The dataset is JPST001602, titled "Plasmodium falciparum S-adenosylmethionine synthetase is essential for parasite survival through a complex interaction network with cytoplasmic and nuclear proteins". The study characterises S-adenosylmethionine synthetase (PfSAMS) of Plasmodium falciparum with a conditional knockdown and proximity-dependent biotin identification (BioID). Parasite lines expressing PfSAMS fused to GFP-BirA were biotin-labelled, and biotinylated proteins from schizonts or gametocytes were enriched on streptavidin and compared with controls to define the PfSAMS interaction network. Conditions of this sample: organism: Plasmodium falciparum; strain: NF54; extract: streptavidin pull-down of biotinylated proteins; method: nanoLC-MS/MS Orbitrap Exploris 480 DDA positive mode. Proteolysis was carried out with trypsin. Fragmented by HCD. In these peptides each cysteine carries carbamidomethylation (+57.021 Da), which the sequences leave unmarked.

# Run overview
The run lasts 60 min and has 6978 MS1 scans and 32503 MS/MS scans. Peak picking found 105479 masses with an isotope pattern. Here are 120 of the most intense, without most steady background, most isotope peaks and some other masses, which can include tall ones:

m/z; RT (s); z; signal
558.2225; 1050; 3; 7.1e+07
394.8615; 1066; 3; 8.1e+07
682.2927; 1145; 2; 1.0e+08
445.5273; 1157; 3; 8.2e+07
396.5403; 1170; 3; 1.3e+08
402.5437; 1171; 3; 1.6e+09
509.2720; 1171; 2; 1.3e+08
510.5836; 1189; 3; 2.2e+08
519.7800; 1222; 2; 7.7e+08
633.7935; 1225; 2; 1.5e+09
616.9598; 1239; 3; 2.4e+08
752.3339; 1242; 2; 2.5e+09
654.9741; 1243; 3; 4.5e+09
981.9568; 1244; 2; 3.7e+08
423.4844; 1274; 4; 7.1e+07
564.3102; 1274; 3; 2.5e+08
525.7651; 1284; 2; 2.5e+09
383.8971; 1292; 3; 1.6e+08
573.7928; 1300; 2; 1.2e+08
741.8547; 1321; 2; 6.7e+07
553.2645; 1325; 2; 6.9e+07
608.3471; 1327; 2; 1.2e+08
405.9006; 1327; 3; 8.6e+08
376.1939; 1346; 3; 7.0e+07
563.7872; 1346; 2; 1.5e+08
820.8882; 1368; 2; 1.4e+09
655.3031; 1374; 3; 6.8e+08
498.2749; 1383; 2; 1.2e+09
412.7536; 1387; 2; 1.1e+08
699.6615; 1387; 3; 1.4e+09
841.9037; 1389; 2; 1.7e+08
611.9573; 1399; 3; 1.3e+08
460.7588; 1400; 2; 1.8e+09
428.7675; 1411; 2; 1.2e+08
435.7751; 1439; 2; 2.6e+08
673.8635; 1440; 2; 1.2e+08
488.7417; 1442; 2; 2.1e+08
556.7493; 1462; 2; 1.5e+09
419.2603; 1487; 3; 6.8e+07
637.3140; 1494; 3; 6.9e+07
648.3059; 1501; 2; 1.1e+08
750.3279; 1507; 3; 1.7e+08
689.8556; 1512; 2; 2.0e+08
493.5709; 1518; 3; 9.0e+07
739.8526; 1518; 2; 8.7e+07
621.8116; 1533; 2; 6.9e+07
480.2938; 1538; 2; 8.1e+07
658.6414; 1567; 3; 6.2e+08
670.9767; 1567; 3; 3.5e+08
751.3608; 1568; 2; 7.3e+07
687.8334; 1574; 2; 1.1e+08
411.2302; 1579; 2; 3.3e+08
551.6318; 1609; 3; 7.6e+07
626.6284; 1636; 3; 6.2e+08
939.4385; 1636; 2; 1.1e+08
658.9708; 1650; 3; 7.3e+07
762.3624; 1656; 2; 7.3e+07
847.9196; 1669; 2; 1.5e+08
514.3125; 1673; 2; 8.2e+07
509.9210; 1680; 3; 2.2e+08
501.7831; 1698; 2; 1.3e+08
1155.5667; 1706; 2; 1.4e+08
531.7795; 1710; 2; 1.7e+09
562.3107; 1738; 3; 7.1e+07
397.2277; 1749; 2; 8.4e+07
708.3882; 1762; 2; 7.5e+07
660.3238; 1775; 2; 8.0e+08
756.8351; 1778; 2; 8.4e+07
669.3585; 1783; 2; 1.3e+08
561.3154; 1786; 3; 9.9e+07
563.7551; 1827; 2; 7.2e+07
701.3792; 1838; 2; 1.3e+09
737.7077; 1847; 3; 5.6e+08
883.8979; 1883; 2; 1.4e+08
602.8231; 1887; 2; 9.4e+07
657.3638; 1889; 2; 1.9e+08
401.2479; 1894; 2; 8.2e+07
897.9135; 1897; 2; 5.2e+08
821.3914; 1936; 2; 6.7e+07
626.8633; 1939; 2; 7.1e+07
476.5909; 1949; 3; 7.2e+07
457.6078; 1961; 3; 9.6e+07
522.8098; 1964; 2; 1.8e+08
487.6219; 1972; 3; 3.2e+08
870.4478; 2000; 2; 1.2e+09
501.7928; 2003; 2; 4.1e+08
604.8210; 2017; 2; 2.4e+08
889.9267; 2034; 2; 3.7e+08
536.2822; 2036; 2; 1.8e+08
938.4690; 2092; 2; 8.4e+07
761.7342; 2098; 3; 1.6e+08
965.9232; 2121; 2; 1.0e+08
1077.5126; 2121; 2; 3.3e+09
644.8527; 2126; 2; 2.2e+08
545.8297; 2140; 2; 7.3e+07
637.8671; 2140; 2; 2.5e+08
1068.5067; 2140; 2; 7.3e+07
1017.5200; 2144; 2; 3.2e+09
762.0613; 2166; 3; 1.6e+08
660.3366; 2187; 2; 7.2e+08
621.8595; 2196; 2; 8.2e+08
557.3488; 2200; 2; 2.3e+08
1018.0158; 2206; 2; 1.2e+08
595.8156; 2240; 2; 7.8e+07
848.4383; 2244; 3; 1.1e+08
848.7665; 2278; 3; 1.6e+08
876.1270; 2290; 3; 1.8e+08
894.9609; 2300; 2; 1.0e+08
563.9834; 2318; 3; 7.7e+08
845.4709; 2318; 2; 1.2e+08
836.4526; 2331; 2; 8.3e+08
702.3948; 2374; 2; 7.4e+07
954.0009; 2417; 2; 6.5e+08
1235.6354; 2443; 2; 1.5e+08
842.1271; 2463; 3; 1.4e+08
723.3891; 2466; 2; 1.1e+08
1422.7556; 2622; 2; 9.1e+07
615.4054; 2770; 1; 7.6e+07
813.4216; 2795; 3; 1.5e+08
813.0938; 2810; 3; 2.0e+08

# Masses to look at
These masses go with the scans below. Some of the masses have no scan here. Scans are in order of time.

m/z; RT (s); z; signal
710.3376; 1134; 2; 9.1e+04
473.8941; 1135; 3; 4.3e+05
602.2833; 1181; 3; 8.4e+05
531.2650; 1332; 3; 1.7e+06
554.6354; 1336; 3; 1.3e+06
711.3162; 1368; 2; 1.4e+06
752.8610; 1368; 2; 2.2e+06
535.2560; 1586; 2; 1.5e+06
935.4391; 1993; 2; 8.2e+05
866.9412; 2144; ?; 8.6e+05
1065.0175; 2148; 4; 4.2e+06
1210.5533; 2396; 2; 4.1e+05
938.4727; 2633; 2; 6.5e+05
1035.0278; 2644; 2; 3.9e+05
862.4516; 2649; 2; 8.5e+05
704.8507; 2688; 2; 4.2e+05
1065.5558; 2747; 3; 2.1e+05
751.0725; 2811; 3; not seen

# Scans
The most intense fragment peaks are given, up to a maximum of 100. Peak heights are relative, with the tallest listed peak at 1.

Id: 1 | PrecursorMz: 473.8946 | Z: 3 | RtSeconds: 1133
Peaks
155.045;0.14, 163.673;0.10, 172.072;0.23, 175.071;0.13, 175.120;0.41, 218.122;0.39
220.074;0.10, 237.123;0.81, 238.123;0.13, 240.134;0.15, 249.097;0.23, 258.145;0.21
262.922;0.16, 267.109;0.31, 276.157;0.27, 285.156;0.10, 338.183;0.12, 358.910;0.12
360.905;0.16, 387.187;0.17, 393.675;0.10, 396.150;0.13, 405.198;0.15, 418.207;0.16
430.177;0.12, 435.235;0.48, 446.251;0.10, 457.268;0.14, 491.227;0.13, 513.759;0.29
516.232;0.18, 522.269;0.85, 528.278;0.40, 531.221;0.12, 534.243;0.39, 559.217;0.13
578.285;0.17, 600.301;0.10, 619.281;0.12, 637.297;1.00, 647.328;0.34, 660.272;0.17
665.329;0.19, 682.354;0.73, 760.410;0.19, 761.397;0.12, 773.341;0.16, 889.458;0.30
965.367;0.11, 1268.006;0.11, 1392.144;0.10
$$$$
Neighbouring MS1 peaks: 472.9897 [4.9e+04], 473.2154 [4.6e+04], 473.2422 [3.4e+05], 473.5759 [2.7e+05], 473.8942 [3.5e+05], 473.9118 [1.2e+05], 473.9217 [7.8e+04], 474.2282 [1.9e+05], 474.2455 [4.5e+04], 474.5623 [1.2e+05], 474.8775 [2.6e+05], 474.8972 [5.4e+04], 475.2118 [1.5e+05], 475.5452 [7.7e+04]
Annotation:
237.123  a2
258.145  y2-H2O
276.157  y2
387.187  y3-H2O
396.150  internal EHE
405.198  y3
430.177  internal YEH
513.759  y8²⁺
516.232  y4-H2O
531.221  b4
534.243  y4
559.217  internal YEHE
578.285  y9²⁺
647.328  y5
660.272  b5
760.410  y6
773.341  b6
889.458  y7
Rank 1: TYEHEIIEEEK (confidence 0.99)

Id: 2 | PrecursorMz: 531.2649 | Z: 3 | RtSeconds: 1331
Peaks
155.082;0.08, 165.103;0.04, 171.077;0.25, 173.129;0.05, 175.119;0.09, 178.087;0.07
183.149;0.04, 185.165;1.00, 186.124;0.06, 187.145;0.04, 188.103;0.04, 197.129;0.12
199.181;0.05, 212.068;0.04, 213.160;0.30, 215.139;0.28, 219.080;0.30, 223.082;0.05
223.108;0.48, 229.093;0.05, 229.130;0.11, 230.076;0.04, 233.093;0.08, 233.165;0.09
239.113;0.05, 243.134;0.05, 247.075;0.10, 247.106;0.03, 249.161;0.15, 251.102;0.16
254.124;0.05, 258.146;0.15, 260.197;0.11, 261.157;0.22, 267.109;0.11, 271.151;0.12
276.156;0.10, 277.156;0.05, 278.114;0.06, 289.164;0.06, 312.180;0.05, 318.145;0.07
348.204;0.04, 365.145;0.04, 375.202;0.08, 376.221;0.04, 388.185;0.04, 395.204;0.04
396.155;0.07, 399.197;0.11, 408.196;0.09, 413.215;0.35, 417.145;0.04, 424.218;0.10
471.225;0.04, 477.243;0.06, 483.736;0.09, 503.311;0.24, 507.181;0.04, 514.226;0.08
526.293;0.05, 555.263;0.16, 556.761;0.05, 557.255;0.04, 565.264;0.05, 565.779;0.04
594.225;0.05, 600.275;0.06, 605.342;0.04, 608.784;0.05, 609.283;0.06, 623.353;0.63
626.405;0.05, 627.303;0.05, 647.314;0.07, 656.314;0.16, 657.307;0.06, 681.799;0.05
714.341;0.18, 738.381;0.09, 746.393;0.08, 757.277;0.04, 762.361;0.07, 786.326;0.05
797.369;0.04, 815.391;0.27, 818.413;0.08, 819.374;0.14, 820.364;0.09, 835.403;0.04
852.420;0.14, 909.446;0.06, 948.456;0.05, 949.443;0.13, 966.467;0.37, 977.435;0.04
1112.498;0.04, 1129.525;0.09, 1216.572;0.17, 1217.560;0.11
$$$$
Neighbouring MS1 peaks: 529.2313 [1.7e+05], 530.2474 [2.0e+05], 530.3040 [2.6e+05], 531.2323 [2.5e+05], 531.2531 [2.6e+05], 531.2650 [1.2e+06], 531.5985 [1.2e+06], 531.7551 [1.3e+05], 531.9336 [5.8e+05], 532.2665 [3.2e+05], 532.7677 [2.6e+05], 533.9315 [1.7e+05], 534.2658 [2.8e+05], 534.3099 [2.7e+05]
Annotation:
185.165  a2
213.160  b2
258.146  y2-H2O
276.156  y2
312.180  y5²⁺
348.204  internal PIH
365.145  internal SYN
376.221  b3
395.204  y3-H2O
413.215  y3
483.736  y8²⁺
507.181  internal YNND
526.293  y4
556.761  y9-NH3²⁺
565.264  y9²⁺
600.275  y10-NH3²⁺
605.342  y5-H2O
608.784  y10²⁺
609.283  y10²⁺ 13C
623.353  y5
681.799  y11-NH3²⁺
714.341  b12-H2O²⁺
738.381  y6
835.403  y7-NH3
852.420  y7
948.456  y8-H2O
949.443  y8-NH3
966.467  y8
1112.498  y9-NH3
1129.525  y9
1216.572  y10
Rank 1: VLYSYNNDPIHEK (confidence 0.99)

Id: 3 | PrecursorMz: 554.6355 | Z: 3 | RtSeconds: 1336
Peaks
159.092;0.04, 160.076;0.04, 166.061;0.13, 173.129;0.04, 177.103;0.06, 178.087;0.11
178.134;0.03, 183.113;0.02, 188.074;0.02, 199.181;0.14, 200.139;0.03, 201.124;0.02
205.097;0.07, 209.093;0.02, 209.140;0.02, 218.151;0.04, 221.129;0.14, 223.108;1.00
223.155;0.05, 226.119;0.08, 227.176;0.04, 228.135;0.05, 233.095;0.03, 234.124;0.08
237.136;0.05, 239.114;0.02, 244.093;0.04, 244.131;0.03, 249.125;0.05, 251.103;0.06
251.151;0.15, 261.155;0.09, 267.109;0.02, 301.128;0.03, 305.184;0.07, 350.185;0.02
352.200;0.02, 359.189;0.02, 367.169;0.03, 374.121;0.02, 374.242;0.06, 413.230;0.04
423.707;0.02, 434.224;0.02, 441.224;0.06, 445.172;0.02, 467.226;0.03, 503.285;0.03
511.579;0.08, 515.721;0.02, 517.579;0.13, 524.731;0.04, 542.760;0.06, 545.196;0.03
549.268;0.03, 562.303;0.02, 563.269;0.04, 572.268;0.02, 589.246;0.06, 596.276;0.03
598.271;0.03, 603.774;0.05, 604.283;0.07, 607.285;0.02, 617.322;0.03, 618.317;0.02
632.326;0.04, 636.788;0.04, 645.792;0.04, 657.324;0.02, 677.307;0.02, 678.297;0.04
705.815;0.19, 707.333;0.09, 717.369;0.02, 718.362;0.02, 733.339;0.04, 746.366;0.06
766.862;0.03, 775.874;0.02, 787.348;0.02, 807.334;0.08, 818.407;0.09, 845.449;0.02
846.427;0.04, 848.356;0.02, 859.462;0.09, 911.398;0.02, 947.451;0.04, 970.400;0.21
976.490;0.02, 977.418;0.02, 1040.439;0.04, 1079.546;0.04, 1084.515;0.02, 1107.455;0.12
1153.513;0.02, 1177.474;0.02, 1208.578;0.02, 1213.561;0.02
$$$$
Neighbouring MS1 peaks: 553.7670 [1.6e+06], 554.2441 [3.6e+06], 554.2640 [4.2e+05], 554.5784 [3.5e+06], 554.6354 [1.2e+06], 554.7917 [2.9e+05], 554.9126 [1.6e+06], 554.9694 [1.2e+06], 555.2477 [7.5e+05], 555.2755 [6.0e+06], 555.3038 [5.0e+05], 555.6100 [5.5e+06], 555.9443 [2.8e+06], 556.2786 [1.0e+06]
Annotation:
199.181  a2
227.176  b2
718.362  y12²⁺
859.462  y7
1079.546  y9
1208.578  y10
Rank 1: IILNEGYNNEINKK (confidence 0.85); else another sequence or form (confidence 0.15)
Likely also present: SYGFVHYEDEESAK/3 at m/z 554.24, with y2 218.151, b2 251.103, y3 305.184, y4 434.224, y5 563.269, y6 678.297, y7 807.334, y8 970.400, y9 1107.455

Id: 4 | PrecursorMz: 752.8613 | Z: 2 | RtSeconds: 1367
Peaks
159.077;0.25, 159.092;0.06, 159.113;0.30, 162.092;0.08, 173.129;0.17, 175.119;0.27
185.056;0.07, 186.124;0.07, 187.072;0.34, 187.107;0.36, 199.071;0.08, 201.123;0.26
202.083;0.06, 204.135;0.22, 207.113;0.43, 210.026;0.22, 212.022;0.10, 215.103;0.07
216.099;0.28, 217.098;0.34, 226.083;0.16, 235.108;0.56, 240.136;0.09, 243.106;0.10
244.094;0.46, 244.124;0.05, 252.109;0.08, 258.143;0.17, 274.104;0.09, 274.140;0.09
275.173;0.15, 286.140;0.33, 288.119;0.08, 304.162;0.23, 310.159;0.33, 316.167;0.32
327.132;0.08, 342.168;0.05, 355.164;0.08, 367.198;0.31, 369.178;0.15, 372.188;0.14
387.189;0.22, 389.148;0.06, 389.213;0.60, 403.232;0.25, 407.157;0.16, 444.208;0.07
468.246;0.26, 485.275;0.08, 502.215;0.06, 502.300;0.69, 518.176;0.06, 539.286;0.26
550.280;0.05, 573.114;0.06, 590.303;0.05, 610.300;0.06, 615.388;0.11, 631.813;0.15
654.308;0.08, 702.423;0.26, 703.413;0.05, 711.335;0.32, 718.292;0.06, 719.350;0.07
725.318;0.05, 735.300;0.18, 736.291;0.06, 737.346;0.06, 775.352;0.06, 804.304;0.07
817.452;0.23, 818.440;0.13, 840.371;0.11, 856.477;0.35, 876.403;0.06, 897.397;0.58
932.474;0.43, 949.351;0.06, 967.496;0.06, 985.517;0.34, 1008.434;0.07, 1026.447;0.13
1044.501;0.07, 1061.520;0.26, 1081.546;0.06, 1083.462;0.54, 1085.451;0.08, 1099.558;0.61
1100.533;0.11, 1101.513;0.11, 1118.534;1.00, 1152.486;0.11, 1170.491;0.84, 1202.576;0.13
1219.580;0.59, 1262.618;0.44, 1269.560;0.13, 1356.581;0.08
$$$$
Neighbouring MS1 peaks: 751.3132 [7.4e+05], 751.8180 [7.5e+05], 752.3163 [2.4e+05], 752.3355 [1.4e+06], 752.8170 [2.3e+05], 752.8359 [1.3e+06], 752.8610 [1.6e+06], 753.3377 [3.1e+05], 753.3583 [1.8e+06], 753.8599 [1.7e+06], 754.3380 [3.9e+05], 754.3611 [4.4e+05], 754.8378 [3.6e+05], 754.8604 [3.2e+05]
Annotation:
159.077  a2
187.072  b2
258.143  a3
275.173  y2
286.140  b3
288.119  internal TGE
369.178  b4-H2O
372.188  y3-NH3
387.189  b4
389.213  y3
444.208  b5
485.275  y4-NH3
502.300  y4
610.300  y11²⁺
615.388  y5
702.423  y6
817.452  y7
932.474  y8
1044.501  y9-NH3
1061.520  y9
1100.533  y10-H2O
1101.513  y10-NH3
1118.534  y10
1202.576  y11-NH3
1219.580  y11
Rank 1: ADVTGEDDSLLNQK (confidence 0.99)

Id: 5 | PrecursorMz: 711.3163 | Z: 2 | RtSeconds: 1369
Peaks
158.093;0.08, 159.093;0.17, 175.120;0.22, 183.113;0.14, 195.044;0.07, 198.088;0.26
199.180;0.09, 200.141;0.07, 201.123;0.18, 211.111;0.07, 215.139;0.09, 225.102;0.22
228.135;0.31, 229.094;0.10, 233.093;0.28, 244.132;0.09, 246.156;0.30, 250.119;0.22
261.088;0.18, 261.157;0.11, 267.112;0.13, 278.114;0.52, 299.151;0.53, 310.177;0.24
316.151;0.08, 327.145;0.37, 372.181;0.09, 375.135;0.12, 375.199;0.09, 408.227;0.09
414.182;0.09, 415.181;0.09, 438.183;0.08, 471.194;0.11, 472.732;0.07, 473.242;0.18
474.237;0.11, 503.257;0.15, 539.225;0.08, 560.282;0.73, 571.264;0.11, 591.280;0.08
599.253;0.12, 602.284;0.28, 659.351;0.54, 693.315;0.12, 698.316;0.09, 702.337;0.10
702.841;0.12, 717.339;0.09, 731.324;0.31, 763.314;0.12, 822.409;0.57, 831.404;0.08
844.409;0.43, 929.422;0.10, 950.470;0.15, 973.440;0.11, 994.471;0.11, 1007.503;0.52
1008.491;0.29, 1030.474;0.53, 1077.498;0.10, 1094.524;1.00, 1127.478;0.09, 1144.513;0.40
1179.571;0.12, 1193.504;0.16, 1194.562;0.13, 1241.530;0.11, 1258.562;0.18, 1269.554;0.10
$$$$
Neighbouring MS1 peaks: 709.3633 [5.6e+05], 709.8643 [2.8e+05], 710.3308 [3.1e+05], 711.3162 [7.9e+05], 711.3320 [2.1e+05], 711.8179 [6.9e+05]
Annotation:
250.119  a2
261.088  b2-NH3
278.114  b2
310.177  y2
375.135  b3-NH3
473.242  y3
602.284  y4
731.324  y5
844.409  y6
1030.474  y8
1144.513  y9
1241.530  y10-NH3
1258.562  y10
Rank 1: YNNGELEEYYK (confidence 0.99)

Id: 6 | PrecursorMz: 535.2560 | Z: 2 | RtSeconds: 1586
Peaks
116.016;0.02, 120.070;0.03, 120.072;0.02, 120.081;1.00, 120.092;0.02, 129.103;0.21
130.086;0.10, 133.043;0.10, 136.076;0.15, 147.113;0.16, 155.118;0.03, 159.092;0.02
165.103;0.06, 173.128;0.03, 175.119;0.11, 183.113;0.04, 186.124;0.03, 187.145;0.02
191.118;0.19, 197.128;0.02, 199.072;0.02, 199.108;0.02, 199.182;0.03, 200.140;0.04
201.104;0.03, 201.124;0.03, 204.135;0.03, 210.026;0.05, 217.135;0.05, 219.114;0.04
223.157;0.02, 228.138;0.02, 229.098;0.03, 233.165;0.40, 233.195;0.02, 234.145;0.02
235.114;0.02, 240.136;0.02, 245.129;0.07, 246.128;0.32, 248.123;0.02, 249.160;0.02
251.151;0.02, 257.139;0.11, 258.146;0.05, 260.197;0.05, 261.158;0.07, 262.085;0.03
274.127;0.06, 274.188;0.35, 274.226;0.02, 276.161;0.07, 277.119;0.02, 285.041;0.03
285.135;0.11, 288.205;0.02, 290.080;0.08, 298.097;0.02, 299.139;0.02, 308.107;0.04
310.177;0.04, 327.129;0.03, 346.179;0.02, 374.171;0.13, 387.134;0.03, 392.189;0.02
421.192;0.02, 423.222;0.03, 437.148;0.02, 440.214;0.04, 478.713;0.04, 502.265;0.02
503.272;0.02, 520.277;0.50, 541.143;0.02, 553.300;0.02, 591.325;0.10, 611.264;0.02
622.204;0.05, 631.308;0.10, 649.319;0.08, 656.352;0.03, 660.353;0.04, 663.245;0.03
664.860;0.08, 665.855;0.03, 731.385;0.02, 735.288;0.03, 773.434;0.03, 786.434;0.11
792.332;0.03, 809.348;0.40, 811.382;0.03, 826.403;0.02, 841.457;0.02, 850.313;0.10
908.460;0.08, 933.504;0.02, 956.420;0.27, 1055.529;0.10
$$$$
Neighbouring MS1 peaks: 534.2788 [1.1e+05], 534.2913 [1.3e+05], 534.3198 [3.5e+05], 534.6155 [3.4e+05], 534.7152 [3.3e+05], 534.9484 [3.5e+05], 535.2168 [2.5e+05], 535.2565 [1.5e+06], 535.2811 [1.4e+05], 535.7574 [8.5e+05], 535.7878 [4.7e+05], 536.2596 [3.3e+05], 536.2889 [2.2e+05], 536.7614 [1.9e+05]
Annotation:
120.081  Imm-F
129.103  y1-H2O
130.086  y1-NH3
133.043  Imm-C(cam)
147.113  y1
217.135  internal PF-CO
233.165  a2
245.129  internal PF
258.146  y2-H2O
261.158  b2
262.085  internal CE-CO
277.119  internal FE
290.080  internal CE
308.107  internal FC
374.171  internal EPF
387.134  internal CEP
421.192  b3
423.222  y3
437.148  internal FCE
478.713  y7²⁺
502.265  y4-H2O
520.277  y4
631.308  y5-H2O
649.319  y5
792.332  y6-NH3
809.348  y6
956.420  y7
Rank 1: IFCEPFEK (confidence 0.99)

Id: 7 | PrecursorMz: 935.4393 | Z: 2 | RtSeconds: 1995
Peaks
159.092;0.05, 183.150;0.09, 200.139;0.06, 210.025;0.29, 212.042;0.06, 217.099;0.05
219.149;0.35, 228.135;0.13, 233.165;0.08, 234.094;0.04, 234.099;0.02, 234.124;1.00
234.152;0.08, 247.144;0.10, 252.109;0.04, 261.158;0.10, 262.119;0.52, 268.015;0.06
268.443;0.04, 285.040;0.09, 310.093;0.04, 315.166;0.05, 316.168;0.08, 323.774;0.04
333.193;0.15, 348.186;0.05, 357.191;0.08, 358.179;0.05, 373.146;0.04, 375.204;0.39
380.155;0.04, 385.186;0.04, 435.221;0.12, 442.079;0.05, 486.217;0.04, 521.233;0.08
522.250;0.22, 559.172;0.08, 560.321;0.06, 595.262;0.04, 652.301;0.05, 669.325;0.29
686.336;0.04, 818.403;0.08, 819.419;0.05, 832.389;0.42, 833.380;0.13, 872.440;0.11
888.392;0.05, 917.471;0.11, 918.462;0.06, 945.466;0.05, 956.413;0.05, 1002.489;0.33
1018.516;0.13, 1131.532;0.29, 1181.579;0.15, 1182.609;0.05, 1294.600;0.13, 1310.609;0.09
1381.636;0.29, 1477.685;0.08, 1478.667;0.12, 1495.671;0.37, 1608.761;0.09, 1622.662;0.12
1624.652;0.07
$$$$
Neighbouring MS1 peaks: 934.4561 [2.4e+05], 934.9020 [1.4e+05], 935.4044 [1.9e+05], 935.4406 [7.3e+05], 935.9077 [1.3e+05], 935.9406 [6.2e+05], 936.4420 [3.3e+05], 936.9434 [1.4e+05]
Annotation:
200.139  internal IN-CO
228.135  internal IN
234.124  a2
261.158  y2
262.119  b2
315.166  internal INS
348.186  y3
357.191  b3-H2O
358.179  b3-NH3
375.204  b3
435.221  y4
522.250  y5
652.301  y6-NH3
669.325  y6
832.389  y7
945.466  y8
1002.489  y9
1131.532  y10
1294.600  y11
1381.636  y12
1478.667  y13-NH3
1495.671  y13
1608.761  y14
Rank 1: NFINSYEGIYFSSSNK (confidence 0.99)

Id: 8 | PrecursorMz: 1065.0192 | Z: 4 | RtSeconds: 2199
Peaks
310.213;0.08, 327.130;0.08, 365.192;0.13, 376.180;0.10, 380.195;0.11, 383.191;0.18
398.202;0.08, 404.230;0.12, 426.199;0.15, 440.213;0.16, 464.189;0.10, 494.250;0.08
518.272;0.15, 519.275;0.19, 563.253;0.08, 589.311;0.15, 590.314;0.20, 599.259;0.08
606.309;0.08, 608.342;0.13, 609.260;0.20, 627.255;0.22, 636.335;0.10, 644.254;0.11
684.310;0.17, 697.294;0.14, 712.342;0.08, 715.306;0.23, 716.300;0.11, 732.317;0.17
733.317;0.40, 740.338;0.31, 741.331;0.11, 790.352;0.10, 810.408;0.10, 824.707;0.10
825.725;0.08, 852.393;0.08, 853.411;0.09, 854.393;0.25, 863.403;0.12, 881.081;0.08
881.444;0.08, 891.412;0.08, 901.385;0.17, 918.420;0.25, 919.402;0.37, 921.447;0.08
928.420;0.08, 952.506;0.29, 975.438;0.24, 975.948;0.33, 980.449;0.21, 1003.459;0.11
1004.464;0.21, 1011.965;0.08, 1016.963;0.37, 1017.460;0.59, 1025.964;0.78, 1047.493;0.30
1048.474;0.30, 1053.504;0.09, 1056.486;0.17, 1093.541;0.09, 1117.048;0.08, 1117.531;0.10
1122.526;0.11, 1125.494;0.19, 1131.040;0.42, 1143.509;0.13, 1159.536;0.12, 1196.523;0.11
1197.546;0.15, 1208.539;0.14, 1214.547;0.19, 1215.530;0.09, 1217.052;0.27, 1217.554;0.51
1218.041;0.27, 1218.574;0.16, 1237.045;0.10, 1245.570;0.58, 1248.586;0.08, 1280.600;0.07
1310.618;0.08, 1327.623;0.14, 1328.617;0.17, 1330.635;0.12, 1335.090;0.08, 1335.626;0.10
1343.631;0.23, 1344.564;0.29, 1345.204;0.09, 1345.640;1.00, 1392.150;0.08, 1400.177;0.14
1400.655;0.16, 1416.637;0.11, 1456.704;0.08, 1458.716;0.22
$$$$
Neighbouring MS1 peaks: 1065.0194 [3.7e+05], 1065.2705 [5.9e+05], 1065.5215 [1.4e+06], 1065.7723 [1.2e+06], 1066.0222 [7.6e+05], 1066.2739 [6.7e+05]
Annotation: no ion series assigned
Rank 1: none found

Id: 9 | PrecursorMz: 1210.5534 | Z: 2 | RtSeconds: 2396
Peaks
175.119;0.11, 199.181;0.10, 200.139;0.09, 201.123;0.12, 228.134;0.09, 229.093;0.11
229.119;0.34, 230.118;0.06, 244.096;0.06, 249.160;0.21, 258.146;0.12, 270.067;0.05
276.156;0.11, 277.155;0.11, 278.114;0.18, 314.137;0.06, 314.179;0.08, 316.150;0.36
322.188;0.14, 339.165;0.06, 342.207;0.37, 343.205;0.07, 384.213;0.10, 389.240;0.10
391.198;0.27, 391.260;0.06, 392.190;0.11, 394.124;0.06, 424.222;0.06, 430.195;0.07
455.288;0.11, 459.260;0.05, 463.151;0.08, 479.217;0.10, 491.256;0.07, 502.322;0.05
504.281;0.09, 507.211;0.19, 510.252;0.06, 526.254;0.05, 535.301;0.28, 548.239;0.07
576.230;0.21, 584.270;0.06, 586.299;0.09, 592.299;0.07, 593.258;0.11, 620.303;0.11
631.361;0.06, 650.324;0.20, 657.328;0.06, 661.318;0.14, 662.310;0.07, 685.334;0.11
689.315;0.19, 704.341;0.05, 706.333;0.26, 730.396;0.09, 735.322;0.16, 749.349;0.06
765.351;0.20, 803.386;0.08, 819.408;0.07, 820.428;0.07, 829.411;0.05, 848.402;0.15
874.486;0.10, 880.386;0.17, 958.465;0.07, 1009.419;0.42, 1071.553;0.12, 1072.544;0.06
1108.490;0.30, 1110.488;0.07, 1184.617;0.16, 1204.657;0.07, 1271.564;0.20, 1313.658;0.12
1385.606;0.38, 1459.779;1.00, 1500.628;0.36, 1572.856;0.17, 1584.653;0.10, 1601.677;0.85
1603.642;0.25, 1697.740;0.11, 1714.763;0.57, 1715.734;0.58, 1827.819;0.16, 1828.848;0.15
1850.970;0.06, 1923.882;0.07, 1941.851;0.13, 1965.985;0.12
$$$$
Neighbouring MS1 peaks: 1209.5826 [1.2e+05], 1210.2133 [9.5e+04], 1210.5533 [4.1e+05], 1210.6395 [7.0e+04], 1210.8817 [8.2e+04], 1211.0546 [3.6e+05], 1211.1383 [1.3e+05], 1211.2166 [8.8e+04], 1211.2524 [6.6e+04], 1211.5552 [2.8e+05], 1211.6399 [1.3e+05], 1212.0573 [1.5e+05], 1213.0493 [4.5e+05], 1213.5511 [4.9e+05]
Annotation:
175.119  y1
200.139  internal NL-CO
201.123  internal DI-CO
228.134  internal NL
229.119  internal DI
249.160  internal IY-CO
277.155  internal IY
278.114  internal YN
316.150  b3
322.188  y2
391.198  internal IYN
479.217  b4
504.281  internal IYNL
507.211  internal YVED
535.301  y4
576.230  b5-NH3
593.258  b5
650.324  y5
689.315  b6-NH3
706.333  b6
765.351  y6
880.386  y7
1009.419  y8
1108.490  y9
1271.564  y10
1385.606  y11
1500.628  y12
1584.653  y13-NH3
1601.677  y13
1697.740  y14-NH3
1714.763  y14
1827.819  y15
1923.882  y16-H2O
1941.851  y16
Rank 1: SDIYNLLTDNYVEDDDNVFR (confidence 0.98)

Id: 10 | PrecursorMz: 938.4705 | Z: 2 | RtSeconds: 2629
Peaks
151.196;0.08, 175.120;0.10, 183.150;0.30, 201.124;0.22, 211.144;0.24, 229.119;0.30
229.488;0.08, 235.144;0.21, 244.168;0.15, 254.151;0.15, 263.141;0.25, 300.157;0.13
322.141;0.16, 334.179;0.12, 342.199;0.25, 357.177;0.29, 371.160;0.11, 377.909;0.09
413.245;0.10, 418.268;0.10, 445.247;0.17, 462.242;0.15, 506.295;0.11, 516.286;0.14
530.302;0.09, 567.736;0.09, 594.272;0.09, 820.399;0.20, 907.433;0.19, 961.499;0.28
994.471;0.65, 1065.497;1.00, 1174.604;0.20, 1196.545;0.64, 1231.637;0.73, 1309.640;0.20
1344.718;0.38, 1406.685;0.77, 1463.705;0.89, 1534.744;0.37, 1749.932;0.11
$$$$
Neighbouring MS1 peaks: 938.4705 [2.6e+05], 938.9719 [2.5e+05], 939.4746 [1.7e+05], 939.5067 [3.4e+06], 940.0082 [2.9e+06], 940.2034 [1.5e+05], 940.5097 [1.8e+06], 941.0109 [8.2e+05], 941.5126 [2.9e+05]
Annotation:
175.120  y1
183.150  internal PL-CO
201.124  a2
211.144  internal PL
229.119  b2
300.157  internal DIA
322.141  internal SSF
342.199  b3
357.177  internal DIAG
413.245  b4
820.399  y6
907.433  y7
994.471  y8
1065.497  y9
1196.545  y10
1309.640  y11
1406.685  y12
1463.705  y13
1534.744  y14
Rank 1: LDIAGPLMASSFSTYFR (confidence 0.99)

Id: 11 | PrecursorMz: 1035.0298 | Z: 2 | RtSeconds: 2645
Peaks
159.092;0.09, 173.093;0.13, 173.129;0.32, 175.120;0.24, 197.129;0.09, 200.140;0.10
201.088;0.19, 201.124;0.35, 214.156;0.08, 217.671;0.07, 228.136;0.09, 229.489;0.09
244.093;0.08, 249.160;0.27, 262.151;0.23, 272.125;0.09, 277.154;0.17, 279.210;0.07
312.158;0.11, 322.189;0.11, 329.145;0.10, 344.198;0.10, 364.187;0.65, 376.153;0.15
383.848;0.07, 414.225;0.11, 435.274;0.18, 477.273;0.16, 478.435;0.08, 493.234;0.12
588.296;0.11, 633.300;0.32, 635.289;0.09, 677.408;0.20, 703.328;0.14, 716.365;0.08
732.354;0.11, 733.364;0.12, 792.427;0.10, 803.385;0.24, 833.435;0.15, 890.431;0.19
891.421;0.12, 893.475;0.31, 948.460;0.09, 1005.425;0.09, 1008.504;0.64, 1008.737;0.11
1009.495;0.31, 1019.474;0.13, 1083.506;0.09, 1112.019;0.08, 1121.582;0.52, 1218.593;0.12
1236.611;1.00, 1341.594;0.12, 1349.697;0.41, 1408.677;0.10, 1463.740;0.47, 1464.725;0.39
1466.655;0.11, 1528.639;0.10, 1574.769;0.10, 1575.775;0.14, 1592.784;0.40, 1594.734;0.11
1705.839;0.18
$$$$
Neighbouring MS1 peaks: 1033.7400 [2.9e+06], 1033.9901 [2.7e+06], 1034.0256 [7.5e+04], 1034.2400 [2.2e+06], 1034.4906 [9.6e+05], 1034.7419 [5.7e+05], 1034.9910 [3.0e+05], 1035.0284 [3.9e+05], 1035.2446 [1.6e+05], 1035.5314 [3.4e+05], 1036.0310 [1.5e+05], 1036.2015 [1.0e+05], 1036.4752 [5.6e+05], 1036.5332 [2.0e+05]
Annotation:
173.129  a2
175.120  y1
200.140  internal NL-CO
201.124  b2
228.136  internal NL
244.093  internal EN
249.160  internal LY-CO
277.154  internal LY
322.189  y2
364.187  b3
435.274  y3
477.273  b4
588.296  b5-H2O
677.408  y5
703.328  b6-NH3
792.427  y6
833.435  b7
893.475  y7
948.460  b8
1008.504  y8
1121.582  y9
1218.593  y10-H2O
1236.611  y10
1349.697  y11
1463.740  y12
1574.769  y13-H2O
1575.775  y13-NH3
1592.784  y13
Rank 1: SLYLENLDIDTDEILFR (confidence 0.99)

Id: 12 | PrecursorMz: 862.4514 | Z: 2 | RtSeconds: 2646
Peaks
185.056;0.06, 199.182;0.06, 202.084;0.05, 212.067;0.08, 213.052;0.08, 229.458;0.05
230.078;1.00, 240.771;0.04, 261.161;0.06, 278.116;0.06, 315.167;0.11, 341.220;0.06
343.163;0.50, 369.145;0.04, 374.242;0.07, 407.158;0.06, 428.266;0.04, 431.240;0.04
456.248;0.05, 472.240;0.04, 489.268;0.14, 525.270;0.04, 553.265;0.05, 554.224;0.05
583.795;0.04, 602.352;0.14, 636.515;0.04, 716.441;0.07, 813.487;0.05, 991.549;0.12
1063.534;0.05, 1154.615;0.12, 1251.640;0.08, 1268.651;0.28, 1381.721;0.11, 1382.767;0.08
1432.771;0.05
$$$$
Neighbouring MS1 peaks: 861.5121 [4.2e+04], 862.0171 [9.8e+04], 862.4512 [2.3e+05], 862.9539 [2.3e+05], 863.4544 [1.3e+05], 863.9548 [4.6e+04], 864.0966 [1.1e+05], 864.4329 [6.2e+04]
Annotation:
202.084  a2
212.067  b2-H2O
213.052  b2-NH3
230.078  b2
261.161  internal FI
278.116  internal NY
315.167  a3
341.220  internal NLI
343.163  b3
374.242  y3
407.158  internal NYE
456.248  b4
472.240  y4-NH3
489.268  y4
553.265  b5-NH3
554.224  internal NYEF
602.352  y5
991.549  y8
1154.615  y9
1251.640  y10-NH3
1268.651  y10
1381.721  y11
Rank 1: DNLINYEFILDNLK (confidence 0.99)

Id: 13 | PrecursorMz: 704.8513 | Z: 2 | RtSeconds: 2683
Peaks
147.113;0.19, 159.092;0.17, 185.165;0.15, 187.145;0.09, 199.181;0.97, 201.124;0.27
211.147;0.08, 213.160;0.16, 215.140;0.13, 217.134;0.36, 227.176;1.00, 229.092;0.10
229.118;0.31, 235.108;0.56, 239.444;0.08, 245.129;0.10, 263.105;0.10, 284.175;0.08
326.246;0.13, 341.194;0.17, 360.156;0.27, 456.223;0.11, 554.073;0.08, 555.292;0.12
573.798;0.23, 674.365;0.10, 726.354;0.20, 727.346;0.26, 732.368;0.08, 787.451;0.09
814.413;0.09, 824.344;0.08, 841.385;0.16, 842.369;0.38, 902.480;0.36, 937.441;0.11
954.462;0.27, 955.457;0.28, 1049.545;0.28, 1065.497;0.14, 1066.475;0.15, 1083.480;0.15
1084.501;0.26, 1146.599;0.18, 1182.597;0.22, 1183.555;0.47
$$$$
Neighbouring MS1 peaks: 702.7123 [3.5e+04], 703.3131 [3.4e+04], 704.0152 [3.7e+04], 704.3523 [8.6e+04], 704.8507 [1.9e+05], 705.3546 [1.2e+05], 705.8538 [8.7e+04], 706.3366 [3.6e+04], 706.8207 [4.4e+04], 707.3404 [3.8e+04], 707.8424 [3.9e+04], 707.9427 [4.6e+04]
Annotation:
147.113  y1
159.092  Imm-W
235.108  a2
263.105  b2
360.156  b3
573.798  y9²⁺
674.365  y5
787.451  y6
902.480  y7
1049.545  y8
1146.599  y9
Rank 1: DFPFDINNLWK (confidence 0.99)

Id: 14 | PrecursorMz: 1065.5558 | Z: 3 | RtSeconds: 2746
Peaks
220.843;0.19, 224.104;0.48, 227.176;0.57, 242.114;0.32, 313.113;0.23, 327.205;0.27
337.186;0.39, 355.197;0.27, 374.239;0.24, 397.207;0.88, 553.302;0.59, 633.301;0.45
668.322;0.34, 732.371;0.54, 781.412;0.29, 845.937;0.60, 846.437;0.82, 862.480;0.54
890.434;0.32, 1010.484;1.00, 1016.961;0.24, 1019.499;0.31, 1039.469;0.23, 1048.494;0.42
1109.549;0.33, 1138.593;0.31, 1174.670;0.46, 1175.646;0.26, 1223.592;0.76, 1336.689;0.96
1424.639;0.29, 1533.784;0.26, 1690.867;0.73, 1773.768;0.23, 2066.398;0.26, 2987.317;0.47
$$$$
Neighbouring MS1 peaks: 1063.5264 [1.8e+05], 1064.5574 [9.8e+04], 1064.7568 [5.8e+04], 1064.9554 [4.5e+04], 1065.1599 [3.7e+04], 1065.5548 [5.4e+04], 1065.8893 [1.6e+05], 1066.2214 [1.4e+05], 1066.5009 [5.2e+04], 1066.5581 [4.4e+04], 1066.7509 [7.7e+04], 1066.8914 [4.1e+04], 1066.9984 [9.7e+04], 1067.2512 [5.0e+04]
Annotation:
224.104  internal PGS-H2O
227.176  b2
242.114  internal PGS
327.205  internal NLV
355.197  internal PGSI
374.239  b3
397.207  y3
553.302  y5
668.322  y6
732.371  b6-NH3
781.412  y7
845.937  y16²⁺
846.437  y16²⁺ 13C
862.480  b7
1010.484  y9
1109.549  y10
1174.670  b10
1223.592  y11
1336.689  y12
1690.867  y16
Rank 1: IIFFNNLVNVNSEPGSILNVNDLDGVSYK (confidence 0.90)

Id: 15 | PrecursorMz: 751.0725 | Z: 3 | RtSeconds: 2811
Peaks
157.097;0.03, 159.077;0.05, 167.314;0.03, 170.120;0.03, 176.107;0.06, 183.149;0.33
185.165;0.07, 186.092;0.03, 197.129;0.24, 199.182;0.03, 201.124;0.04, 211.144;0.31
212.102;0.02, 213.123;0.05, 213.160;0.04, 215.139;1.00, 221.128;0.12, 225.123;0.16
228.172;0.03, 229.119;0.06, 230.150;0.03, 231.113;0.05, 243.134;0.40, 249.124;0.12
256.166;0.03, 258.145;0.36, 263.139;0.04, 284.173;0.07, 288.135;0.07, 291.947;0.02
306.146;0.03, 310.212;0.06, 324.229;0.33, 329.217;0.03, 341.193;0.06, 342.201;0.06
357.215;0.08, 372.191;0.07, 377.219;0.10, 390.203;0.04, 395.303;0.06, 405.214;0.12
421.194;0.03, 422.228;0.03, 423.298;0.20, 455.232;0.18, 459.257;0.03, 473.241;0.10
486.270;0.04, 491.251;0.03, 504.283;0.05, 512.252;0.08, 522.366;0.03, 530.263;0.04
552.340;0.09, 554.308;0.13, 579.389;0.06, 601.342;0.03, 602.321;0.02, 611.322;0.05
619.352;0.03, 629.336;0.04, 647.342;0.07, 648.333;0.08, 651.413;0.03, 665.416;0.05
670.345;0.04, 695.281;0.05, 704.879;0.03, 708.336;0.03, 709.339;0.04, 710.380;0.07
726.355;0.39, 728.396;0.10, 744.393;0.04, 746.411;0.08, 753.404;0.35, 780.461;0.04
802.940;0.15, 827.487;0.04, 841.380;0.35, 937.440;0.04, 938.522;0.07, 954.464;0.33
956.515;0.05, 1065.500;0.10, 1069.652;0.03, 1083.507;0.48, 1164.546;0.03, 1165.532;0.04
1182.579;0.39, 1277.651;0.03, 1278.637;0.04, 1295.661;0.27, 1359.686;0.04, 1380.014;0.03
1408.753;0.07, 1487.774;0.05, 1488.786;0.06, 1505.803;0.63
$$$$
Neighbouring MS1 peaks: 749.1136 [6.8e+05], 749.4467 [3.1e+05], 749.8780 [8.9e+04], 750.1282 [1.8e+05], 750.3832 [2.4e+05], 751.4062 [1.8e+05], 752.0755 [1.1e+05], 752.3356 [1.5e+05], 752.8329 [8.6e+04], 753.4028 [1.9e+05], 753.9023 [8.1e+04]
Annotation:
157.097  internal GV
159.077  internal TG
183.149  internal PI-CO
185.165  internal LV-CO
197.129  internal VP
201.124  internal VE-CO
211.144  internal PI
213.160  internal LV
215.139  a2
221.128  internal FT-CO
225.123  b2-H2O
229.119  internal VE
231.113  internal FT-H2O
243.134  b2
249.124  internal FT
256.166  internal GVV
258.145  internal TGV
284.173  y2
288.135  internal FTG-H2O
306.146  internal FTG
310.212  internal VPI
324.229  internal PIL
341.193  y3
342.201  internal LVE
357.215  internal TGVV
372.191  b3-H2O
390.203  b3
405.214  internal FTGV
421.194  y8²⁺
423.298  internal VPIL
455.232  y4
473.241  b4-H2O
491.251  b4
530.263  b5-H2O
552.340  internal PILVE
554.308  y5
629.336  b6-H2O
647.342  b6
648.333  y12²⁺
704.879  y13²⁺
708.336  y7-H2O
726.355  y7
728.396  b7-H2O
744.393  y14-H2O²⁺
746.411  b7
753.404  y14²⁺
802.940  y15²⁺
841.380  y8
937.440  y9-NH3
954.464  y9
1065.500  y10-H2O
1083.507  y10
1182.579  y11
1277.651  y12-H2O
1278.637  y12-NH3
1295.661  y12
1408.753  y13
1487.774  y14-H2O
1488.786  y14-NH3
1505.803  y14
Rank 1: ELFTGVVPILVELDGDVNGHK (confidence 0.99)

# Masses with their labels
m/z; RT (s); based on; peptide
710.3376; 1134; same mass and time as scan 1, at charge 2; TYEHEIIEEEK
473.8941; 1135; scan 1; TYEHEIIEEEK
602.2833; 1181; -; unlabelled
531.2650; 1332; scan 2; VLYSYNNDPIHEK
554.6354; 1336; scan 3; IILNEGYNNEINKK
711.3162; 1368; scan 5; YNNGELEEYYK
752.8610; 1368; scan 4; ADVTGEDDSLLNQK
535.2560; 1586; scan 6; IFCEPFEK
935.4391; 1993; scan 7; NFINSYEGIYFSSSNK
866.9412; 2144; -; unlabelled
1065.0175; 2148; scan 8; unlabelled
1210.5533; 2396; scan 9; SDIYNLLTDNYVEDDDNVFR
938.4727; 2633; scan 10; LDIAGPLMASSFSTYFR
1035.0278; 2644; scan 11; SLYLENLDIDTDEILFR
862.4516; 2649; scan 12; DNLINYEFILDNLK
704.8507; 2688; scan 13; DFPFDINNLWK
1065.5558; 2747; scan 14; IIFFNNLVNVNSEPGSILNVNDLDGVSYK
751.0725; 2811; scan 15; ELFTGVVPILVELDGDVNGHK